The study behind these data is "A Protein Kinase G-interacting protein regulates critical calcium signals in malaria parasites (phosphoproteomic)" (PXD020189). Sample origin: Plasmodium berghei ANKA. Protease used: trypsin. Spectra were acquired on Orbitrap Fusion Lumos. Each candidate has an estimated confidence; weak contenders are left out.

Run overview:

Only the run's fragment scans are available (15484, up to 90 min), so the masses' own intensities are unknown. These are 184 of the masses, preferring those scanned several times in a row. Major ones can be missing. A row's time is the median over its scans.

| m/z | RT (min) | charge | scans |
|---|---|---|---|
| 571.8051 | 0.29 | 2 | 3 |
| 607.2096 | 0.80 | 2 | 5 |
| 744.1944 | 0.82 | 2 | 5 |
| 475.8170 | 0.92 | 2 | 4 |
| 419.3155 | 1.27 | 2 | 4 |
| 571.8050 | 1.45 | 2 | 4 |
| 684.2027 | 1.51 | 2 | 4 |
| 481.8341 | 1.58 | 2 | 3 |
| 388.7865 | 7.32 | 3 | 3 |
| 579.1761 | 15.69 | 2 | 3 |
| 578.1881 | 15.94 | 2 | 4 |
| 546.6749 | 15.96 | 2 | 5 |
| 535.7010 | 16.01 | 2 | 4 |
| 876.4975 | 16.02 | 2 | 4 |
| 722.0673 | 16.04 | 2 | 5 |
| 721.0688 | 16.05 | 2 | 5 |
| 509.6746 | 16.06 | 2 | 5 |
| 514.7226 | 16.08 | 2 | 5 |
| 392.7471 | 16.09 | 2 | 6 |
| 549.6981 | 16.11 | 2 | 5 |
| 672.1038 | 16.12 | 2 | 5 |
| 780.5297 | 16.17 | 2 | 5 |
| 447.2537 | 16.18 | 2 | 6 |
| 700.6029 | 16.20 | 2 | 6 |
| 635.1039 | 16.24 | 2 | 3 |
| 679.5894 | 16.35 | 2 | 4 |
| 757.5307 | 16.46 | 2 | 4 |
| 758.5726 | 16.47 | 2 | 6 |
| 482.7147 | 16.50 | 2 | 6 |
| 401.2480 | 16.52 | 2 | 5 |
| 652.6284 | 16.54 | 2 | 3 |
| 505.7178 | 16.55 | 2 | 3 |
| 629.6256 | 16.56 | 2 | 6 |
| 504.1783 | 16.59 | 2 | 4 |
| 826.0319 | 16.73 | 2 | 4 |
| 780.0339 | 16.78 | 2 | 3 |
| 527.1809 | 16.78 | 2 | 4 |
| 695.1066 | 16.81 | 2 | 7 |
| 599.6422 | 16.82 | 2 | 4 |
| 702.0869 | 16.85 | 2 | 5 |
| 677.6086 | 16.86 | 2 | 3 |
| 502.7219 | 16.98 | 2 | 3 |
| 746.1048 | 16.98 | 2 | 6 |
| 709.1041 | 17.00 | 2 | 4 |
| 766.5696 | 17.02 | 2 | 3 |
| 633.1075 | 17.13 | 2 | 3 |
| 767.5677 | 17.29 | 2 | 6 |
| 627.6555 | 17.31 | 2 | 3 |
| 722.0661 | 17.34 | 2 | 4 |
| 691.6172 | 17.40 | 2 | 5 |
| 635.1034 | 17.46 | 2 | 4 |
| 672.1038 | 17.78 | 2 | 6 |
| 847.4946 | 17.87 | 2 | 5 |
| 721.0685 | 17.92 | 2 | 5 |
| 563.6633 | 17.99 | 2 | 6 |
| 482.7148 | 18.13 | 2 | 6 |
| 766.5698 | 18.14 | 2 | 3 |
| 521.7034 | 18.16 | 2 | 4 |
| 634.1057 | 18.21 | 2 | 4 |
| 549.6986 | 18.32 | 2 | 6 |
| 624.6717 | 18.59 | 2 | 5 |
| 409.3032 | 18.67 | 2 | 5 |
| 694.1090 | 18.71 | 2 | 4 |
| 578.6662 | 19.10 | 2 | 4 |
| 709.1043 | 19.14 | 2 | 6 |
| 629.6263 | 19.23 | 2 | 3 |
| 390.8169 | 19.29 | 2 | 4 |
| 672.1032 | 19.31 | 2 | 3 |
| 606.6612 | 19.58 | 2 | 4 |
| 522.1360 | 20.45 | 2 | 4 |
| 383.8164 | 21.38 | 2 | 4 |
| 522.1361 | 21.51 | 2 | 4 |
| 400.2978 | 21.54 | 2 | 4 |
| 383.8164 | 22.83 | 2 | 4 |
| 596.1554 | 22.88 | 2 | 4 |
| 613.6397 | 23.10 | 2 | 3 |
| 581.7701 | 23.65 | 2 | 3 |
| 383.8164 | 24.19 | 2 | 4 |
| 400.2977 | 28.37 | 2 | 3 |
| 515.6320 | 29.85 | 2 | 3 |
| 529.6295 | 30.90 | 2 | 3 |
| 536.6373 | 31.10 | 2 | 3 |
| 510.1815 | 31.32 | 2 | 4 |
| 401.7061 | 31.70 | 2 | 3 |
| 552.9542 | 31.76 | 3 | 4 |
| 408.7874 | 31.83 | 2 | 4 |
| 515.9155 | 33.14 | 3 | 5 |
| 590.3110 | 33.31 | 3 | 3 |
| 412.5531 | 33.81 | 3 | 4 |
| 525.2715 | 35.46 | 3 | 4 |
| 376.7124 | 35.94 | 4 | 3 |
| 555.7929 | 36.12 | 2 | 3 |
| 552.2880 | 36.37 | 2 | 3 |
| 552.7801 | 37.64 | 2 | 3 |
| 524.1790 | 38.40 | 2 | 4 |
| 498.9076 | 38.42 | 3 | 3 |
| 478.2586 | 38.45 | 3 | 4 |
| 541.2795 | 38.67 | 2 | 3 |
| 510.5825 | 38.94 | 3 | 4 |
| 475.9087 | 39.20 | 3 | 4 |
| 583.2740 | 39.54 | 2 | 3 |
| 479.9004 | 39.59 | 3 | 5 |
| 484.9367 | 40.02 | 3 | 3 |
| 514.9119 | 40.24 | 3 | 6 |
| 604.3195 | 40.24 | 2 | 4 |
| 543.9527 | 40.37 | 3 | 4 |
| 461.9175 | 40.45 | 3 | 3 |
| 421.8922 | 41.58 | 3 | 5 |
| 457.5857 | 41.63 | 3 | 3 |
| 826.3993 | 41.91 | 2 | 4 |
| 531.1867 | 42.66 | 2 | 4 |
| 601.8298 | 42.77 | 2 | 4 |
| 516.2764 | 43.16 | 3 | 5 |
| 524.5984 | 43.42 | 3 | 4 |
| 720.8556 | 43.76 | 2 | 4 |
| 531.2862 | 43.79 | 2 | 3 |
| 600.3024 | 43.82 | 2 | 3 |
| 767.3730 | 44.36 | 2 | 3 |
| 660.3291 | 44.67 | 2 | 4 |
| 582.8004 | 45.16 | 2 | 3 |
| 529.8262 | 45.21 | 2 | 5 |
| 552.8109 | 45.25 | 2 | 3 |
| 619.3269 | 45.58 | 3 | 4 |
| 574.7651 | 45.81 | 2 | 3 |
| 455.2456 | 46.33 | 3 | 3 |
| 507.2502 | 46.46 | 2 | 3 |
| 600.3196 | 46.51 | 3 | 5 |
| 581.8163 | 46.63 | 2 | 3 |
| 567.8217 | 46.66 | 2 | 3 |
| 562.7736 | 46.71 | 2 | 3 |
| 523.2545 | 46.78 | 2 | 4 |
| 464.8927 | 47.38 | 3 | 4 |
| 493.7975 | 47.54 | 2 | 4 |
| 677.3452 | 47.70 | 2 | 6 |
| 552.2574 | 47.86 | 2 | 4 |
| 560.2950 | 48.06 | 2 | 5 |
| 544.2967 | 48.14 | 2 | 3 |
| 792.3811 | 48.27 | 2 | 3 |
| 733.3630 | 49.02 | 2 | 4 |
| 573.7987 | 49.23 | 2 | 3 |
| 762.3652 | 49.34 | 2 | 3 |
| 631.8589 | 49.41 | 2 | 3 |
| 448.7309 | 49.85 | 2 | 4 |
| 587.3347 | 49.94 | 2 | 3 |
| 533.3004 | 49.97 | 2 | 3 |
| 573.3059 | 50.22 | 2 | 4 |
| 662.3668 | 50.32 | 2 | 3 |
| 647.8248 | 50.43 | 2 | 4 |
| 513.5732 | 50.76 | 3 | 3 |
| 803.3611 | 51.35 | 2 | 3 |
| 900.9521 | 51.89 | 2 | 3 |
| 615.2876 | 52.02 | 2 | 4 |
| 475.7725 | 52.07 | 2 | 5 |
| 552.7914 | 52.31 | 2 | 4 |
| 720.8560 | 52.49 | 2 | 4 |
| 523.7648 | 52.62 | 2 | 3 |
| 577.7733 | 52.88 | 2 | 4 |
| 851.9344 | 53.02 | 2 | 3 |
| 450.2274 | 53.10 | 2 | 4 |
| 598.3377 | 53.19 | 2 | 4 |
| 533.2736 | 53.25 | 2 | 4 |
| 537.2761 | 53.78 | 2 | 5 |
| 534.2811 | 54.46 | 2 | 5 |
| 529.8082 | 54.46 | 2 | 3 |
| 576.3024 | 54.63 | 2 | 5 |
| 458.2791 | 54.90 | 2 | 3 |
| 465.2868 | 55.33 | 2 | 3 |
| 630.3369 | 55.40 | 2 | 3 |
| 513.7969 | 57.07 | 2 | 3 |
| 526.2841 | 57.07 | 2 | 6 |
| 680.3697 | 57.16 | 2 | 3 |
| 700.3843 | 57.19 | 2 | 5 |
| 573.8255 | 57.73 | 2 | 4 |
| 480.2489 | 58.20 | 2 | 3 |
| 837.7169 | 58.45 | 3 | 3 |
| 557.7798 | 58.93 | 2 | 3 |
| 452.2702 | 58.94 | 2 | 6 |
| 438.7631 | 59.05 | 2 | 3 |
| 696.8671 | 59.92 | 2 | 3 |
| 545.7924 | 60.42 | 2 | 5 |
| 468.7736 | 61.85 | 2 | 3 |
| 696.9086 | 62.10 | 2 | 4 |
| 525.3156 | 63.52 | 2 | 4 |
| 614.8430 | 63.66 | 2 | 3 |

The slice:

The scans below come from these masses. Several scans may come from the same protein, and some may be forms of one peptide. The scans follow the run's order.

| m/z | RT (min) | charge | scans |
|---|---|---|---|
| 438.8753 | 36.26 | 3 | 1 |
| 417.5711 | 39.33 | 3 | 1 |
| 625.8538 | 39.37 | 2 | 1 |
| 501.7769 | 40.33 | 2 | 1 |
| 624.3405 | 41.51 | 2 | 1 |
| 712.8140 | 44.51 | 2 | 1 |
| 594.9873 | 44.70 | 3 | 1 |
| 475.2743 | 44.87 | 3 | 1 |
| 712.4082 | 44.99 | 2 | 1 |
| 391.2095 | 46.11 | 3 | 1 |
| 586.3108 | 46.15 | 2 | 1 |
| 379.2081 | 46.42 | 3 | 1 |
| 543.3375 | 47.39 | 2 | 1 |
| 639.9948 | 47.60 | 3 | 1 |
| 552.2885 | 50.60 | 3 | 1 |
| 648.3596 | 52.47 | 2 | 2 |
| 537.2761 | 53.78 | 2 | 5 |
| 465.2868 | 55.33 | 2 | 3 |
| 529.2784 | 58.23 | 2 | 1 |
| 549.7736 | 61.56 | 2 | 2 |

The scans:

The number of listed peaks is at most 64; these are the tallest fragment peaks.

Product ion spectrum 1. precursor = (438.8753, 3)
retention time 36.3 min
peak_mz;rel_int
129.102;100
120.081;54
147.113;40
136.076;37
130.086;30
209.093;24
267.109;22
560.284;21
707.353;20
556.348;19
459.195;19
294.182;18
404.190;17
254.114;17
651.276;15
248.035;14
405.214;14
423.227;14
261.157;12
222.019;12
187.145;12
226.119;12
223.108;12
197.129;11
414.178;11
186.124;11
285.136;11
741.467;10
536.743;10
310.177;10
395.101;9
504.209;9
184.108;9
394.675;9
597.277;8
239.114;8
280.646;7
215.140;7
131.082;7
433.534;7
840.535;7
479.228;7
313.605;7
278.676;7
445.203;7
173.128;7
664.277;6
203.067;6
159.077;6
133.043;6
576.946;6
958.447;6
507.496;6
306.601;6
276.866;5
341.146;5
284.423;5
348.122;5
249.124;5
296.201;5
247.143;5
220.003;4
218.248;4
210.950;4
Candidate sequences: {"NKDSYFHEFK": 0.99}
Protein: nucleoside-diphosphate kinase (PBANKA_0104400, A0A509AAB1)
Assignments: immonium F (120.081) | y1-H2O (129.102) | y1-NH3 (130.086) | immonium Y (136.076) | y1 (147.113) | b4++ (223.108) | b2-NH3 (226.119) | y4++ (280.646) | y2 (294.182) | b3-NH3 (341.146) | y3-H2O (405.214) | internal-FHE (414.178) | y3 (423.227) | b4 (445.203) | y7++ (479.228) | y8++ (536.743) | y4 (560.284) | y5 (707.353)

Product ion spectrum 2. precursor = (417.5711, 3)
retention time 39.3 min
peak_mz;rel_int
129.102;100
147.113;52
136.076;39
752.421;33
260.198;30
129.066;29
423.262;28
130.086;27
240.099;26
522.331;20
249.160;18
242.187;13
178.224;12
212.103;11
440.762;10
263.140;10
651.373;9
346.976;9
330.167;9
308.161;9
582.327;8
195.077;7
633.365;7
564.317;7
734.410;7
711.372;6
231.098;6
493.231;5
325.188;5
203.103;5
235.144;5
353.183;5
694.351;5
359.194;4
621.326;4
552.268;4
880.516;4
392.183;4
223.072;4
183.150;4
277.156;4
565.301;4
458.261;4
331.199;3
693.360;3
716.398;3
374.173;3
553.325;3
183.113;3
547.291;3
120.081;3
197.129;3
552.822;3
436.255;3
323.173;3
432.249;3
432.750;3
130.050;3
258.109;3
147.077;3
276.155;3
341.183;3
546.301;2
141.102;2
Candidate sequences: {"EQIKTEVYIK": 0.99}
Protein: nucleoside-diphosphate kinase (PBANKA_0104400, A0A509AAB1)
Assignments: y1-H2O (129.102) | y1-NH3 (130.086) | immonium Y (136.076) | y1 (147.113) | internal-TE-CO (203.103) | internal-TE (231.098) | internal-VY-CO (235.144) | b2-H2O (240.099) | y2-H2O (242.187) | internal-YI-CO (249.160) | b2 (258.109) | y2 (260.198) | internal-VY (263.140) | internal-YI (277.156) | internal-TEV (330.167) | internal-KTE-H2O (341.183) | b3-H2O (353.183) | internal-KTE (359.194) | internal-EVY-H2O (374.173) | internal-EVY (392.183) | y3 (423.262) | y7-NH3++ (432.249) | y7-NH3++ isotope (432.750) | y7++ (440.762) | internal-KTEV (458.261) | internal-TEVY (493.231) | y4 (522.331) | y9-NH3++ (552.822) | y9-NH3++ isotope (553.325) | b5-H2O (582.327) | y5-H2O (633.365) | y5 (651.373) | b6-H2O (711.372) | y6-H2O (734.410) | y6 (752.421) | y7 (880.516)

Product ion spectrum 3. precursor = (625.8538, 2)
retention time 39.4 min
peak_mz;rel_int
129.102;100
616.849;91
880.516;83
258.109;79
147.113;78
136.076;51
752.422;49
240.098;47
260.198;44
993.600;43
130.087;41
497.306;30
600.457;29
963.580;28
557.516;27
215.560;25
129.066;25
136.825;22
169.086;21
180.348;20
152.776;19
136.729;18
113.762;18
Same neutral mass as scan 2, at another charge and at about the same time. The peaks in common include scan 2's b2, y1, y2, y6 and y7.
Candidate sequences: {"EQIKTEVYIK": 0.99}
Protein: nucleoside-diphosphate kinase (PBANKA_0104400, A0A509AAB1)
Assignments: y1-H2O (129.102) | y1-NH3 (130.087) | immonium Y (136.076) | y1 (147.113) | b2-H2O (240.098) | b2 (258.109) | y2 (260.198) | y8++ (497.306) | precursor-H2O++ (616.849) | y6 (752.422) | y7 (880.516) | y8 (993.600)

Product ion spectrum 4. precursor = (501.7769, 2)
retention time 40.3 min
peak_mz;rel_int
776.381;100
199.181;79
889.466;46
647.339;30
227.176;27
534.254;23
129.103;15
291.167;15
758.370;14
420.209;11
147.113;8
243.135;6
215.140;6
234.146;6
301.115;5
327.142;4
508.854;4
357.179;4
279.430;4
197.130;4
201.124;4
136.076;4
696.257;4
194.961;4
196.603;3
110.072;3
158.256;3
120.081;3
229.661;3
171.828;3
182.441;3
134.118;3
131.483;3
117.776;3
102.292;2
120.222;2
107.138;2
Candidate sequences: {"ILEINEGSK": 0.99}
Protein: nucleoside-diphosphate kinase (PBANKA_0104400, A0A509AAB1)
Assignments: y1-H2O (129.103) | y1 (147.113) | a2 (199.181) | internal-LE-CO (215.140) | b2 (227.176) | y2 (234.146) | internal-LE (243.135) | y3 (291.167) | internal-NEG (301.115) | internal-EIN (357.179) | y4 (420.209) | y5 (534.254) | y6 (647.339) | y7-H2O (758.370) | y7 (776.381) | y8 (889.466)

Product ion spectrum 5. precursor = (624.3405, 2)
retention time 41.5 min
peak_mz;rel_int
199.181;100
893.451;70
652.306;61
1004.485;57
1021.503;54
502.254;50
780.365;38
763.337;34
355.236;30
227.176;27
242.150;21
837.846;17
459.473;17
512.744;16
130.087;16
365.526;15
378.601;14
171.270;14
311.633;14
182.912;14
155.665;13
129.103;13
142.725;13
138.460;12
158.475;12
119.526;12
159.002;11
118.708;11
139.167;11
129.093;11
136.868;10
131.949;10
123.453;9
Candidate sequences: {"IIQLQNNNYK": 0.90}
Protein: nucleoside-diphosphate kinase (PBANKA_0104400, A0A509AAB1)
Assignments: y1-H2O (129.103) | y1-NH3 (130.087) | a2 (199.181) | b2 (227.176) | internal-IQ (242.150) | b3 (355.236) | y5 (652.306) | y6-NH3 (763.337) | y6 (780.365) | y7 (893.451) | y8-NH3 (1004.485) | y8 (1021.503)

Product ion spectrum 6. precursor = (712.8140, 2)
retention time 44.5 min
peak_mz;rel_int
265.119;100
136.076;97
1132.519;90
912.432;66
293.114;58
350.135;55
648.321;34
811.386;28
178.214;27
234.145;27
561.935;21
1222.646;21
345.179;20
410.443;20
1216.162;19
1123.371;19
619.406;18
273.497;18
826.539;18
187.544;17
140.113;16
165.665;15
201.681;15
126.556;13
Candidate sequences: {"YEGYTYGDIESK": 0.99}
Protein: nucleoside-diphosphate kinase (PBANKA_0104400, A0A509AAB1)
Assignments: immonium Y (136.076) | y2 (234.145) | a2 (265.119) | b2 (293.114) | y3-H2O (345.179) | b3 (350.135) | y6 (648.321) | y7 (811.386) | y8 (912.432) | y10 (1132.519)

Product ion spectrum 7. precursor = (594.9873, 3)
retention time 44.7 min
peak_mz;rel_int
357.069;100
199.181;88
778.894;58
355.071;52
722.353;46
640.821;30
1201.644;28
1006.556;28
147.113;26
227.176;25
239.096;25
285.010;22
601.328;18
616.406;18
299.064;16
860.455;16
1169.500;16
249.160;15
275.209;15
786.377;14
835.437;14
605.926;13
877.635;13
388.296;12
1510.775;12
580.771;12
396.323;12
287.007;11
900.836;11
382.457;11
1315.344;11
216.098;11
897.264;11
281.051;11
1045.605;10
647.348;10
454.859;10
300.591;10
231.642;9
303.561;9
Candidate sequences: {"LIIYNC[+57.0215]PDKYDLKK": 0.99}
Protein: nucleoside-diphosphate kinase (PBANKA_0104400, A0A509AAB1)
Assignments: y1 (147.113) | a2 (199.181) | b2 (227.176) | y2 (275.209) | y3 (388.296) | b10++ (640.821) | y11++ (722.353) | y12++ (778.894) | y13++ (835.437) | y8 (1006.556)

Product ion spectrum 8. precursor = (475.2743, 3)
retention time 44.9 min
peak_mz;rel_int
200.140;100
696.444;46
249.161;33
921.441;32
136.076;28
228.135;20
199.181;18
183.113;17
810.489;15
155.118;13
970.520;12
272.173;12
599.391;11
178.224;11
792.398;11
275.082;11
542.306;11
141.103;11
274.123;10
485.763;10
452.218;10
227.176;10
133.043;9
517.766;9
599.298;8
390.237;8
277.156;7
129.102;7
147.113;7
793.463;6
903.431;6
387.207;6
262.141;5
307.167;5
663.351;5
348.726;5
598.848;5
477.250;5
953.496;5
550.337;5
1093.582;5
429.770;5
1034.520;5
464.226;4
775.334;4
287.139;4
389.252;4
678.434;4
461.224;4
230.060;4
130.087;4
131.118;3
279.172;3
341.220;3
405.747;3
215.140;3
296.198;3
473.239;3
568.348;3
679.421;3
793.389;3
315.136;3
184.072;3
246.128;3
Candidate sequences: {"NIILC[+57.0215]NPPINKK": 0.99}
Protein: nucleoside-diphosphate kinase (PBANKA_0104400, A0A509AAB1)
Assignments: y1-H2O (129.102) | y1-NH3 (130.087) | immonium C(cam) (133.043) | y1 (147.113) | internal-II-CO (199.181) | a2 (200.140) | internal-II (227.176) | b2 (228.135) | internal-LC[+57.0215]-CO (246.128) | internal-LC[+57.0215] (274.123) | internal-C[+57.0215]N (275.082) | b3 (341.220) | y6++ (348.726) | internal-ILC[+57.0215] (387.207) | y3 (389.252) | y7++ (405.747) | y8-NH3++ (477.250) | y8++ (485.763) | y9++ (542.306) | internal-PPINK (550.337) | y10++ (598.848) | y5 (599.391) | y6-NH3 (679.421) | y6 (696.444) | y7-NH3 (793.463) | y7 (810.489) | y8-NH3 (953.496) | y8 (970.520)

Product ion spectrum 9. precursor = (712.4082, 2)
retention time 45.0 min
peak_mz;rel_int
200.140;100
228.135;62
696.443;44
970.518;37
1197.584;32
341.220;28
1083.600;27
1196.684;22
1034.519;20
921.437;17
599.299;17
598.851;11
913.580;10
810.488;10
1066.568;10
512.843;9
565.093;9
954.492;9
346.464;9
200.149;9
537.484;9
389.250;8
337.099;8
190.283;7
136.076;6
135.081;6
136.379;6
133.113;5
The same neutral mass as scan 8, in a different charge state and at about the same time. Shared peaks include that scan's b2, b3, y3, y6, y7, y8 and y10++.
Candidate sequences: {"NIILC[+57.0215]NPPINKK": 0.99}
Protein: nucleoside-diphosphate kinase (PBANKA_0104400, A0A509AAB1)
Assignments: a2 (200.140) | b2 (228.135) | b3 (341.220) | y3 (389.250) | y10++ (598.851) | y6 (696.443) | y7 (810.488) | y8 (970.518) | y9-NH3 (1066.568) | y9 (1083.600) | y10 (1196.684)

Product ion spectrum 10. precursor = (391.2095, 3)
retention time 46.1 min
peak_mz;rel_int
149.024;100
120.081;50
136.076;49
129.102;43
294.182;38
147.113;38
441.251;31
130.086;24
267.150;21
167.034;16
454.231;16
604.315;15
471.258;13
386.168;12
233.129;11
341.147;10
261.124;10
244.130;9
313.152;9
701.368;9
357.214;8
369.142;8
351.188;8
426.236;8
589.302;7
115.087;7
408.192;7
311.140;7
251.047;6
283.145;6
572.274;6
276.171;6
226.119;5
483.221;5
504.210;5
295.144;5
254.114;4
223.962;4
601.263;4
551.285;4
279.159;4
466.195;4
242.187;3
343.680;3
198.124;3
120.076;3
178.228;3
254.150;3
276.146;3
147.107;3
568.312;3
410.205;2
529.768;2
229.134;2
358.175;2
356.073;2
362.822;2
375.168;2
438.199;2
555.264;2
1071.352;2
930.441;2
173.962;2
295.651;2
Candidate sequences: {"IKDNPYFFK": 0.99}
Protein: nucleoside-diphosphate kinase (PBANKA_0104400, A0A509AAB1)
Assignments: immonium F (120.081) | y1-H2O (129.102) | y1-NH3 (130.086) | immonium Y (136.076) | y1 (147.113) | internal-PY-CO (233.129) | b2 (242.187) | internal-KD (244.130) | internal-PY (261.124) | internal-FF-CO (267.150) | b5-NH3++ (276.146) | y2-H2O (276.171) | internal-YF-CO (283.145) | y2 (294.182) | internal-FF (295.144) | internal-YF (311.140) | y5++ (351.188) | b3 (357.214) | internal-KDN (358.175) | internal-NPY (375.168) | internal-PYF (408.192) | y3 (441.251) | b4-NH3 (454.231) | b4 (471.258) | y8++ (529.768) | b5-NH3 (551.285) | internal-PYFF (555.264) | b5 (568.312) | y4 (604.315) | y5 (701.368) | y7 (930.441)

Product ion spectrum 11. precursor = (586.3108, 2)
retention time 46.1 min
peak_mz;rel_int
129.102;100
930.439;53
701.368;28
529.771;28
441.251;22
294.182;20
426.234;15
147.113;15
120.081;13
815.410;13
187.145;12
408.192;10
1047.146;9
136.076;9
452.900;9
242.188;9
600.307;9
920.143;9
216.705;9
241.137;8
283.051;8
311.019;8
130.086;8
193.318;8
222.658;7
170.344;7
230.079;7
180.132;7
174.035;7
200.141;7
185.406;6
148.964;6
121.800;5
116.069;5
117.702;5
Same neutral mass as scan 10, at another charge and at about the same time. Shared peaks include that scan's b2, y1, y2, y3, y5, y7 and y8++.
Candidate sequences: {"IKDNPYFFK": 0.99}
Protein: nucleoside-diphosphate kinase (PBANKA_0104400, A0A509AAB1)
Assignments: immonium F (120.081) | y1-H2O (129.102) | y1-NH3 (130.086) | immonium Y (136.076) | y1 (147.113) | internal-DN (230.079) | b2 (242.188) | y2 (294.182) | internal-PYF (408.192) | y3 (441.251) | y8++ (529.771) | y5 (701.368) | y6 (815.410) | y7 (930.439)

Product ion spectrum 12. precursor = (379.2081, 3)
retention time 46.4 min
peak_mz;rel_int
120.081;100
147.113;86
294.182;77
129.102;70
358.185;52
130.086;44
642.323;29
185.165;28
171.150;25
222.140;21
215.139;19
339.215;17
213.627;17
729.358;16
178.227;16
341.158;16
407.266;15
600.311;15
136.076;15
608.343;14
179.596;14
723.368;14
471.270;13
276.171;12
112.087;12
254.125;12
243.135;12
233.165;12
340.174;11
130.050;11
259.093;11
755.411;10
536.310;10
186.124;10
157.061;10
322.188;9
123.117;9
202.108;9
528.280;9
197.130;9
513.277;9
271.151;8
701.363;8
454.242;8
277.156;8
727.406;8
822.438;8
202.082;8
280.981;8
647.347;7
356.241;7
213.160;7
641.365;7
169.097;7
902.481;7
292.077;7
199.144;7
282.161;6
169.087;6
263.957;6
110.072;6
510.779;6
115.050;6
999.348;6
Candidate sequences: {"SNRIEEIFK": 0.99}
Protein: nucleoside-diphosphate kinase (PBANKA_0104400, A0A509AAB1)
Assignments: immonium R-NH3 (112.087) | immonium F (120.081) | y1-H2O (129.102) | y1-NH3 (130.086) | y1 (147.113) | b3++ (179.596) | b2 (202.082) | internal-IE-CO (215.139) | internal-IE (243.135) | internal-EE (259.093) | internal-NR (271.151) | y2-H2O (276.171) | y2-NH3 (277.156) | y2 (294.182) | b3-H2O (340.174) | b3-NH3 (341.158) | b3 (358.185) | y3 (407.266) | b4-NH3 (454.242) | b4 (471.270) | internal-NRIE (513.277) | internal-RIEE (528.280) | y4 (536.310) | b5 (600.311) | y5-H2O (647.347) | a6 (701.363) | b6 (729.358)

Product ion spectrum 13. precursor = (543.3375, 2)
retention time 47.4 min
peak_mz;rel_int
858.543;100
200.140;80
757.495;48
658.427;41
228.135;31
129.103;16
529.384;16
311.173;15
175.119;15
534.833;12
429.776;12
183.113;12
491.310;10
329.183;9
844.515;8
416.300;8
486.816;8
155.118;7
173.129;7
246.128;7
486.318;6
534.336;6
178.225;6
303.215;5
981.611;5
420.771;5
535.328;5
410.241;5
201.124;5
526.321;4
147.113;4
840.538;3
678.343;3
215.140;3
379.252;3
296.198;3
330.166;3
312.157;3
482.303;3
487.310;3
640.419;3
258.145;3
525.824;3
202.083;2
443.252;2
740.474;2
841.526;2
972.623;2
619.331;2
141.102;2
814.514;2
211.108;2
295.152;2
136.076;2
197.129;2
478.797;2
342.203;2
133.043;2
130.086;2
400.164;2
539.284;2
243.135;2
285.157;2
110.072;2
Candidate sequences: {"NLTVELIKR": 0.99}
Protein: nucleoside-diphosphate kinase (PBANKA_0104400, A0A509AAB1)
Assignments: internal-TV-CO (173.129) | y1 (175.119) | internal-TV-H2O (183.113) | internal-LT-H2O (197.129) | a2 (200.140) | internal-TV (201.124) | b2-NH3 (211.108) | internal-LT (215.140) | b2 (228.135) | internal-EL (243.135) | y2 (303.215) | b3-H2O (311.173) | b3-NH3 (312.157) | b3 (329.183) | internal-TVE (330.166) | internal-VEL (342.203) | y6++ (379.252) | b4-H2O (410.241) | y3 (416.300) | y7-H2O++ (420.771) | y7++ (429.776) | internal-LTVE (443.252) | y8++ (486.318) | y8++ isotope (486.816) | y4 (529.384) | precursor-H2O++ (534.336) | b5-H2O (539.284) | y5-H2O (640.419) | y5 (658.427) | y6-NH3 (740.474) | y6 (757.495) | y7-H2O (840.538) | y7 (858.543)

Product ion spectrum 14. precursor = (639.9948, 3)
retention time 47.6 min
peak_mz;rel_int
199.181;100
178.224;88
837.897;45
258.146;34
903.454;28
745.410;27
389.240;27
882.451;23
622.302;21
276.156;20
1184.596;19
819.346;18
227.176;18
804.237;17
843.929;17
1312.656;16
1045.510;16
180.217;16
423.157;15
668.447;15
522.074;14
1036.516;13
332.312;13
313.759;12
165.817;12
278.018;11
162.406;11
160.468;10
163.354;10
Candidate sequences: {"IIQNHEFYQNEIIEK": 0.99}
Protein: nucleoside-diphosphate kinase (PBANKA_0104400, A0A509AAB1)
Assignments: a2 (199.181) | b2 (227.176) | y2-H2O (258.146) | y2 (276.156) | y3 (389.240) | y6 (745.410) | y13-NH3++ (837.897) | b7 (882.451) | b8 (1045.510) | y10 (1312.656)

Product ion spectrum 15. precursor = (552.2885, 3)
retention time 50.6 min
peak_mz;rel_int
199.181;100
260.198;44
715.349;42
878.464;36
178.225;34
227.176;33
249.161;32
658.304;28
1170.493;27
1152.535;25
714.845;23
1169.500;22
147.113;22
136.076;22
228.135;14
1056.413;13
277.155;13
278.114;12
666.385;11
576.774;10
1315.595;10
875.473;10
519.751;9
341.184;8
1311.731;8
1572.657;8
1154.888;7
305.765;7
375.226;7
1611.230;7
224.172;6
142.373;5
Relative to scan 7, this peptide measures about 128.10 Da lighter. The peaks in common include that scan's b2 and y1. Shifted by that mass, divided by the ion's charge: that scan's y3 to 260.198 (y2 here), y8 to 878.464 (y7 here), y11++ to 658.304 (y10++ here), y12++ to 714.845 (y11++ here).
Candidate sequences: {"LIIYNC[+57.0215]PDKYDLK": 0.99}
Protein: nucleoside-diphosphate kinase (PBANKA_0104400, A0A509AAB1)
Assignments: immonium Y (136.076) | y1 (147.113) | a2 (199.181) | b2 (227.176) | internal-IY-CO (249.161) | y2 (260.198) | internal-IY (277.155) | internal-YN (278.114) | internal-PDK (341.184) | y3 (375.226) | y8++ (519.751) | y9++ (576.774) | y10++ (658.304) | y5 (666.385) | y11++ (714.845) | y7 (878.464) | y9 (1152.535) | y10 (1315.595)

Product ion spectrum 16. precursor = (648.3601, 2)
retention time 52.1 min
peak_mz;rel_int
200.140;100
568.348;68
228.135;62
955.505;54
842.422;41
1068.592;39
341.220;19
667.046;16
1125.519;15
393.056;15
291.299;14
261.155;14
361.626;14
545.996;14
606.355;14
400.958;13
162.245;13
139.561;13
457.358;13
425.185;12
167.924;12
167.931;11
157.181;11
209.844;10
Relative to scan 8, the neutral mass is about 128.10 Da lighter. Shared peaks include that scan's b2 and b3. Moved by the same mass: scan 8's y3 to 261.155 (y2 here), y6 to 568.348 (y5 here), y8 to 842.422 (y7 here).
Candidate sequences: {"NIILC[+57.0215]NPPINK": 0.99}
Protein: nucleoside-diphosphate kinase (PBANKA_0104400, A0A509AAB1)
Assignments: a2 (200.140) | b2 (228.135) | y2 (261.155) | b3 (341.220) | y5 (568.348) | y7 (842.422) | y8 (955.505) | y9 (1068.592)

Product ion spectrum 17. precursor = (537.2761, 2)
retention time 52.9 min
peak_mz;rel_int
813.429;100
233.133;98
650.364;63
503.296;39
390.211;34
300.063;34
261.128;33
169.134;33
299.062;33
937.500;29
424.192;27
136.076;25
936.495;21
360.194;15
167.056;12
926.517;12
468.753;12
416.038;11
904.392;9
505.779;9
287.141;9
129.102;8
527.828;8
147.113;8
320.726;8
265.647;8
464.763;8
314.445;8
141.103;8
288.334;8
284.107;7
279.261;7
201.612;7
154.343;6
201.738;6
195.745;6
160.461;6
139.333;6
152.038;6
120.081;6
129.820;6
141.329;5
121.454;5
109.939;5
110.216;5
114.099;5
Candidate sequences: {"M[+15.9949]LYFISQR": 0.99}
Protein: nucleoside-diphosphate kinase (PBANKA_0104400, A0A509AAB1)
Assignments: immonium F (120.081) | immonium Y (136.076) | a2 (233.133) | b2 (261.128) | b3-CH4SO (360.194) | y3 (390.211) | b3 (424.192) | y4 (503.296) | y5 (650.364) | y6 (813.429) | y7 (926.517)

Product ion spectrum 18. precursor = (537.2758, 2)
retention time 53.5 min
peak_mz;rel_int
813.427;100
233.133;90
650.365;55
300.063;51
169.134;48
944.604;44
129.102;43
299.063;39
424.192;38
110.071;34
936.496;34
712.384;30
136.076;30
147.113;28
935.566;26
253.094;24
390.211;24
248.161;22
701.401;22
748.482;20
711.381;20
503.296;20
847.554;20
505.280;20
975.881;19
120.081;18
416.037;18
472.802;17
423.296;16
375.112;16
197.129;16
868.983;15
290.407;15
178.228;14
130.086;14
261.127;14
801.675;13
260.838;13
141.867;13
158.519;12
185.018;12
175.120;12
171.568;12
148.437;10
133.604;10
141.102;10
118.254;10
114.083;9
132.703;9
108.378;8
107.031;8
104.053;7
The same precursor as scan 17. Recurring here: that scan's b2, b3, y3, y4, y5 and y6.
Candidate sequences: {"M[+15.9949]LYFISQR": 0.99}
Protein: nucleoside-diphosphate kinase (PBANKA_0104400, A0A509AAB1)
Assignments: immonium M (104.053) | immonium F (120.081) | immonium Y (136.076) | y1 (175.120) | b2-CH4SO (197.129) | a2 (233.133) | b2 (261.127) | y3 (390.211) | b3 (424.192) | y4 (503.296) | precursor-CH4SO++ (505.280) | y5 (650.365) | y6 (813.427)

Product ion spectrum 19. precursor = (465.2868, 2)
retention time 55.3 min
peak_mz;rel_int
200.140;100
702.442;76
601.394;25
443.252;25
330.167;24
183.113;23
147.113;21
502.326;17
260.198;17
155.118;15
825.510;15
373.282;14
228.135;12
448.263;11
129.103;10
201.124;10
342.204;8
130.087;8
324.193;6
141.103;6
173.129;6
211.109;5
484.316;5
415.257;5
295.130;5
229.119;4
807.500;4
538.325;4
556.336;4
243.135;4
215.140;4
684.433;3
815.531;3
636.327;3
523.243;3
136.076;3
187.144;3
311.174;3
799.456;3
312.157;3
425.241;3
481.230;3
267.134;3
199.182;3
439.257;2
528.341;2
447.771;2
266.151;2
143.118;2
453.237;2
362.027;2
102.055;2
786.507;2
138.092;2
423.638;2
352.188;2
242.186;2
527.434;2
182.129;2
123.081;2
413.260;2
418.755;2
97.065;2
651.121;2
Compared with scan 13, this peptide measures about 156.10 Da lighter. Recurring here: scan 13's b2. Shifted by that mass: scan 13's y2 to 147.113 (y1 here), y3 to 260.198 (y2 here), y4 to 373.282 (y3 here), y5 to 502.326 (y4 here), y6 to 601.394 (y5 here).
Candidate sequences: {"NLTVELIK": 0.99}
Protein: nucleoside-diphosphate kinase (PBANKA_0104400, A0A509AAB1)
Assignments: immonium E (102.055) | y1-H2O (129.103) | y1-NH3 (130.087) | y1 (147.113) | internal-TV-CO (173.129) | internal-TV-H2O (183.113) | internal-LT-CO (187.144) | a2 (200.140) | internal-TV (201.124) | b2-NH3 (211.109) | internal-LT (215.140) | b2 (228.135) | internal-VE (229.119) | y2-H2O (242.186) | internal-EL (243.135) | y2 (260.198) | b3-H2O (311.174) | b3-NH3 (312.157) | internal-VEL-H2O (324.193) | internal-TVE (330.167) | internal-VEL (342.204) | y3 (373.282) | internal-LTVE (443.252) | y4-H2O (484.316) | y4 (502.326) | y5 (601.394) | y6-H2O (684.433) | y6 (702.442) | y7 (815.531)

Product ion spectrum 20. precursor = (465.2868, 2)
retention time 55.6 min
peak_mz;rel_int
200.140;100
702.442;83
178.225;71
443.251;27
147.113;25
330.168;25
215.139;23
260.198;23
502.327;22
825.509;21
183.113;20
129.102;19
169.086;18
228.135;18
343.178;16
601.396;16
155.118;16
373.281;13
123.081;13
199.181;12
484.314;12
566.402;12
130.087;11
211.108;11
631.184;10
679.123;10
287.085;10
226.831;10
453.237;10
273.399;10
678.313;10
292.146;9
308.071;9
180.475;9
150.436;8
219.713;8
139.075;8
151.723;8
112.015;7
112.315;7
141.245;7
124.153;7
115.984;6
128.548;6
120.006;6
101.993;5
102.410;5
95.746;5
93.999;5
The same precursor as scan 19 and at about the same time. Recurring here: that scan's b2, y1, y2, y3, y4, y5 and y6.
Candidate sequences: {"NLTVELIK": 0.99}
Protein: nucleoside-diphosphate kinase (PBANKA_0104400, A0A509AAB1)
Assignments: y1-H2O (129.102) | y1-NH3 (130.087) | y1 (147.113) | a2 (200.140) | b2-NH3 (211.108) | internal-LT (215.139) | b2 (228.135) | y2 (260.198) | internal-TVE (330.168) | y3 (373.281) | internal-LTVE (443.251) | y4-H2O (484.314) | y4 (502.327) | y5 (601.396) | y6 (702.442)

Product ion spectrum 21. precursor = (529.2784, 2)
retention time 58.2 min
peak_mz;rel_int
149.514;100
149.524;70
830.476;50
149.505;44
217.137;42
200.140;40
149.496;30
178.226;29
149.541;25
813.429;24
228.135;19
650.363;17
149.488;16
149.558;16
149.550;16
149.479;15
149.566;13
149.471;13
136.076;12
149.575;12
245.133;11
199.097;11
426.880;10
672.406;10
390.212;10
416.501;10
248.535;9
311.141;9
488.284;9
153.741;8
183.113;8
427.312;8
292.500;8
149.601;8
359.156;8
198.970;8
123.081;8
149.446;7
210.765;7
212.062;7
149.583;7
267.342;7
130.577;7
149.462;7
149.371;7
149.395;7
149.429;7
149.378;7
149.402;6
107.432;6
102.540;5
Compared with scan 18, this peptide measures about 15.99 Da lighter. Recurring here: scan 18's y3, y5 and y6. Moved by the same mass: that scan's b2 to 245.133.
Candidate sequences: {"MLYFISQR": 0.90}
Protein: nucleoside-diphosphate kinase (PBANKA_0104400, A0A509AAB1)
Assignments: immonium Y (136.076) | a2 (217.137) | b2 (245.133) | y3 (390.212) | y5 (650.363) | y6 (813.429)

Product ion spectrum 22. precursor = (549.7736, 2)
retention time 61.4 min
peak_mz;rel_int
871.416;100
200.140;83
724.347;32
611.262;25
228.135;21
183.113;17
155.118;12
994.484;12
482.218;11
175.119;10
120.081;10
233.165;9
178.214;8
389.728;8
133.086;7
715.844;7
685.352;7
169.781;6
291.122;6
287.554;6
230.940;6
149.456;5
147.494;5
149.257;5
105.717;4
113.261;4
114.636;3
Candidate sequences: {"NIFIEC[+57.0215]FR": 0.99}
Protein: nucleoside-diphosphate kinase (PBANKA_0104400, A0A509AAB1)
Assignments: immonium F (120.081) | y1 (175.119) | a2 (200.140) | b2 (228.135) | y3 (482.218) | y4 (611.262) | y5 (724.347) | y6 (871.416)

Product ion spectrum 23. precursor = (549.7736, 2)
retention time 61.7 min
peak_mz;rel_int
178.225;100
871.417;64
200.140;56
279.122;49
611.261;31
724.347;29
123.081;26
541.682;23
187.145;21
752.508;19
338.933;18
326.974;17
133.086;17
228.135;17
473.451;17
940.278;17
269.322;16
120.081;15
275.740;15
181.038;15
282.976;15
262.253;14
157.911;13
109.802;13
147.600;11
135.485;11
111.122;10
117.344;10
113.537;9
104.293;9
Same precursor as scan 22 and at about the same time. Shared peaks include that scan's b2, y4, y5 and y6.
Candidate sequences: {"NIFIEC[+57.0215]FR": 0.90}
Protein: nucleoside-diphosphate kinase (PBANKA_0104400, A0A509AAB1)
Assignments: immonium F (120.081) | a2 (200.140) | b2 (228.135) | y4 (611.261) | y5 (724.347) | y6 (871.417)

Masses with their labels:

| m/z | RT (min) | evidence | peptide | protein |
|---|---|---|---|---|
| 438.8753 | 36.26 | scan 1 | NKDSYFHEFK | nucleoside-diphosphate kinase (A0A509AAB1) |
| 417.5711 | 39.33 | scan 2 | EQIKTEVYIK | nucleoside-diphosphate kinase (A0A509AAB1) |
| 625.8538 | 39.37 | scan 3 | EQIKTEVYIK | nucleoside-diphosphate kinase (A0A509AAB1) |
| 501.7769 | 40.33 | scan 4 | ILEINEGSK | nucleoside-diphosphate kinase (A0A509AAB1) |
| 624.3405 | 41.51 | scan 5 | IIQLQNNNYK | nucleoside-diphosphate kinase (A0A509AAB1) |
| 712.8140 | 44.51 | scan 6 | YEGYTYGDIESK | nucleoside-diphosphate kinase (A0A509AAB1) |
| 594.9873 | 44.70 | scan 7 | LIIYNC[+57.0215]PDKYDLKK | nucleoside-diphosphate kinase (A0A509AAB1) |
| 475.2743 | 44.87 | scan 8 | NIILC[+57.0215]NPPINKK | nucleoside-diphosphate kinase (A0A509AAB1) |
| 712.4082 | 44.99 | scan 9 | NIILC[+57.0215]NPPINKK | nucleoside-diphosphate kinase (A0A509AAB1) |
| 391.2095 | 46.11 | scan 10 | IKDNPYFFK | nucleoside-diphosphate kinase (A0A509AAB1) |
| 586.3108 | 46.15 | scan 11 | IKDNPYFFK | nucleoside-diphosphate kinase (A0A509AAB1) |
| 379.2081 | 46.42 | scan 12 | SNRIEEIFK | nucleoside-diphosphate kinase (A0A509AAB1) |
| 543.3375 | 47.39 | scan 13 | NLTVELIKR | nucleoside-diphosphate kinase (A0A509AAB1) |
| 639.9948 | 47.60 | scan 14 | IIQNHEFYQNEIIEK | nucleoside-diphosphate kinase (A0A509AAB1) |
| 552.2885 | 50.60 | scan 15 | LIIYNC[+57.0215]PDKYDLK | nucleoside-diphosphate kinase (A0A509AAB1) |
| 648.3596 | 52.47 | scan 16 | NIILC[+57.0215]NPPINK | nucleoside-diphosphate kinase (A0A509AAB1) |
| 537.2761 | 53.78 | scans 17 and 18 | M[+15.9949]LYFISQR | nucleoside-diphosphate kinase (A0A509AAB1) |
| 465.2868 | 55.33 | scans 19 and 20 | NLTVELIK | nucleoside-diphosphate kinase (A0A509AAB1) |
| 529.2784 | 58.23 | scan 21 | MLYFISQR | nucleoside-diphosphate kinase (A0A509AAB1) |
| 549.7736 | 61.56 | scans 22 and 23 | NIFIEC[+57.0215]FR | nucleoside-diphosphate kinase (A0A509AAB1) |

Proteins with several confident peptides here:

- Scans 1, 2, 3, 4, 5, 6, 7, 8, 9, 10, 11, 12, 13, 14, 15, 16, 17, 18, 19, 20, 21, 22 and 23: 16 peptides of nucleoside-diphosphate kinase (PBANKA_0104400, A0A509AAB1). These scans cover residues 451-458, 505-516, 586-594, 702-711, 805-826, 881-904, 1008-1015, 1123-1131, 1174-1187, 1235-1244 and 1280-1288 of its 1657 residues.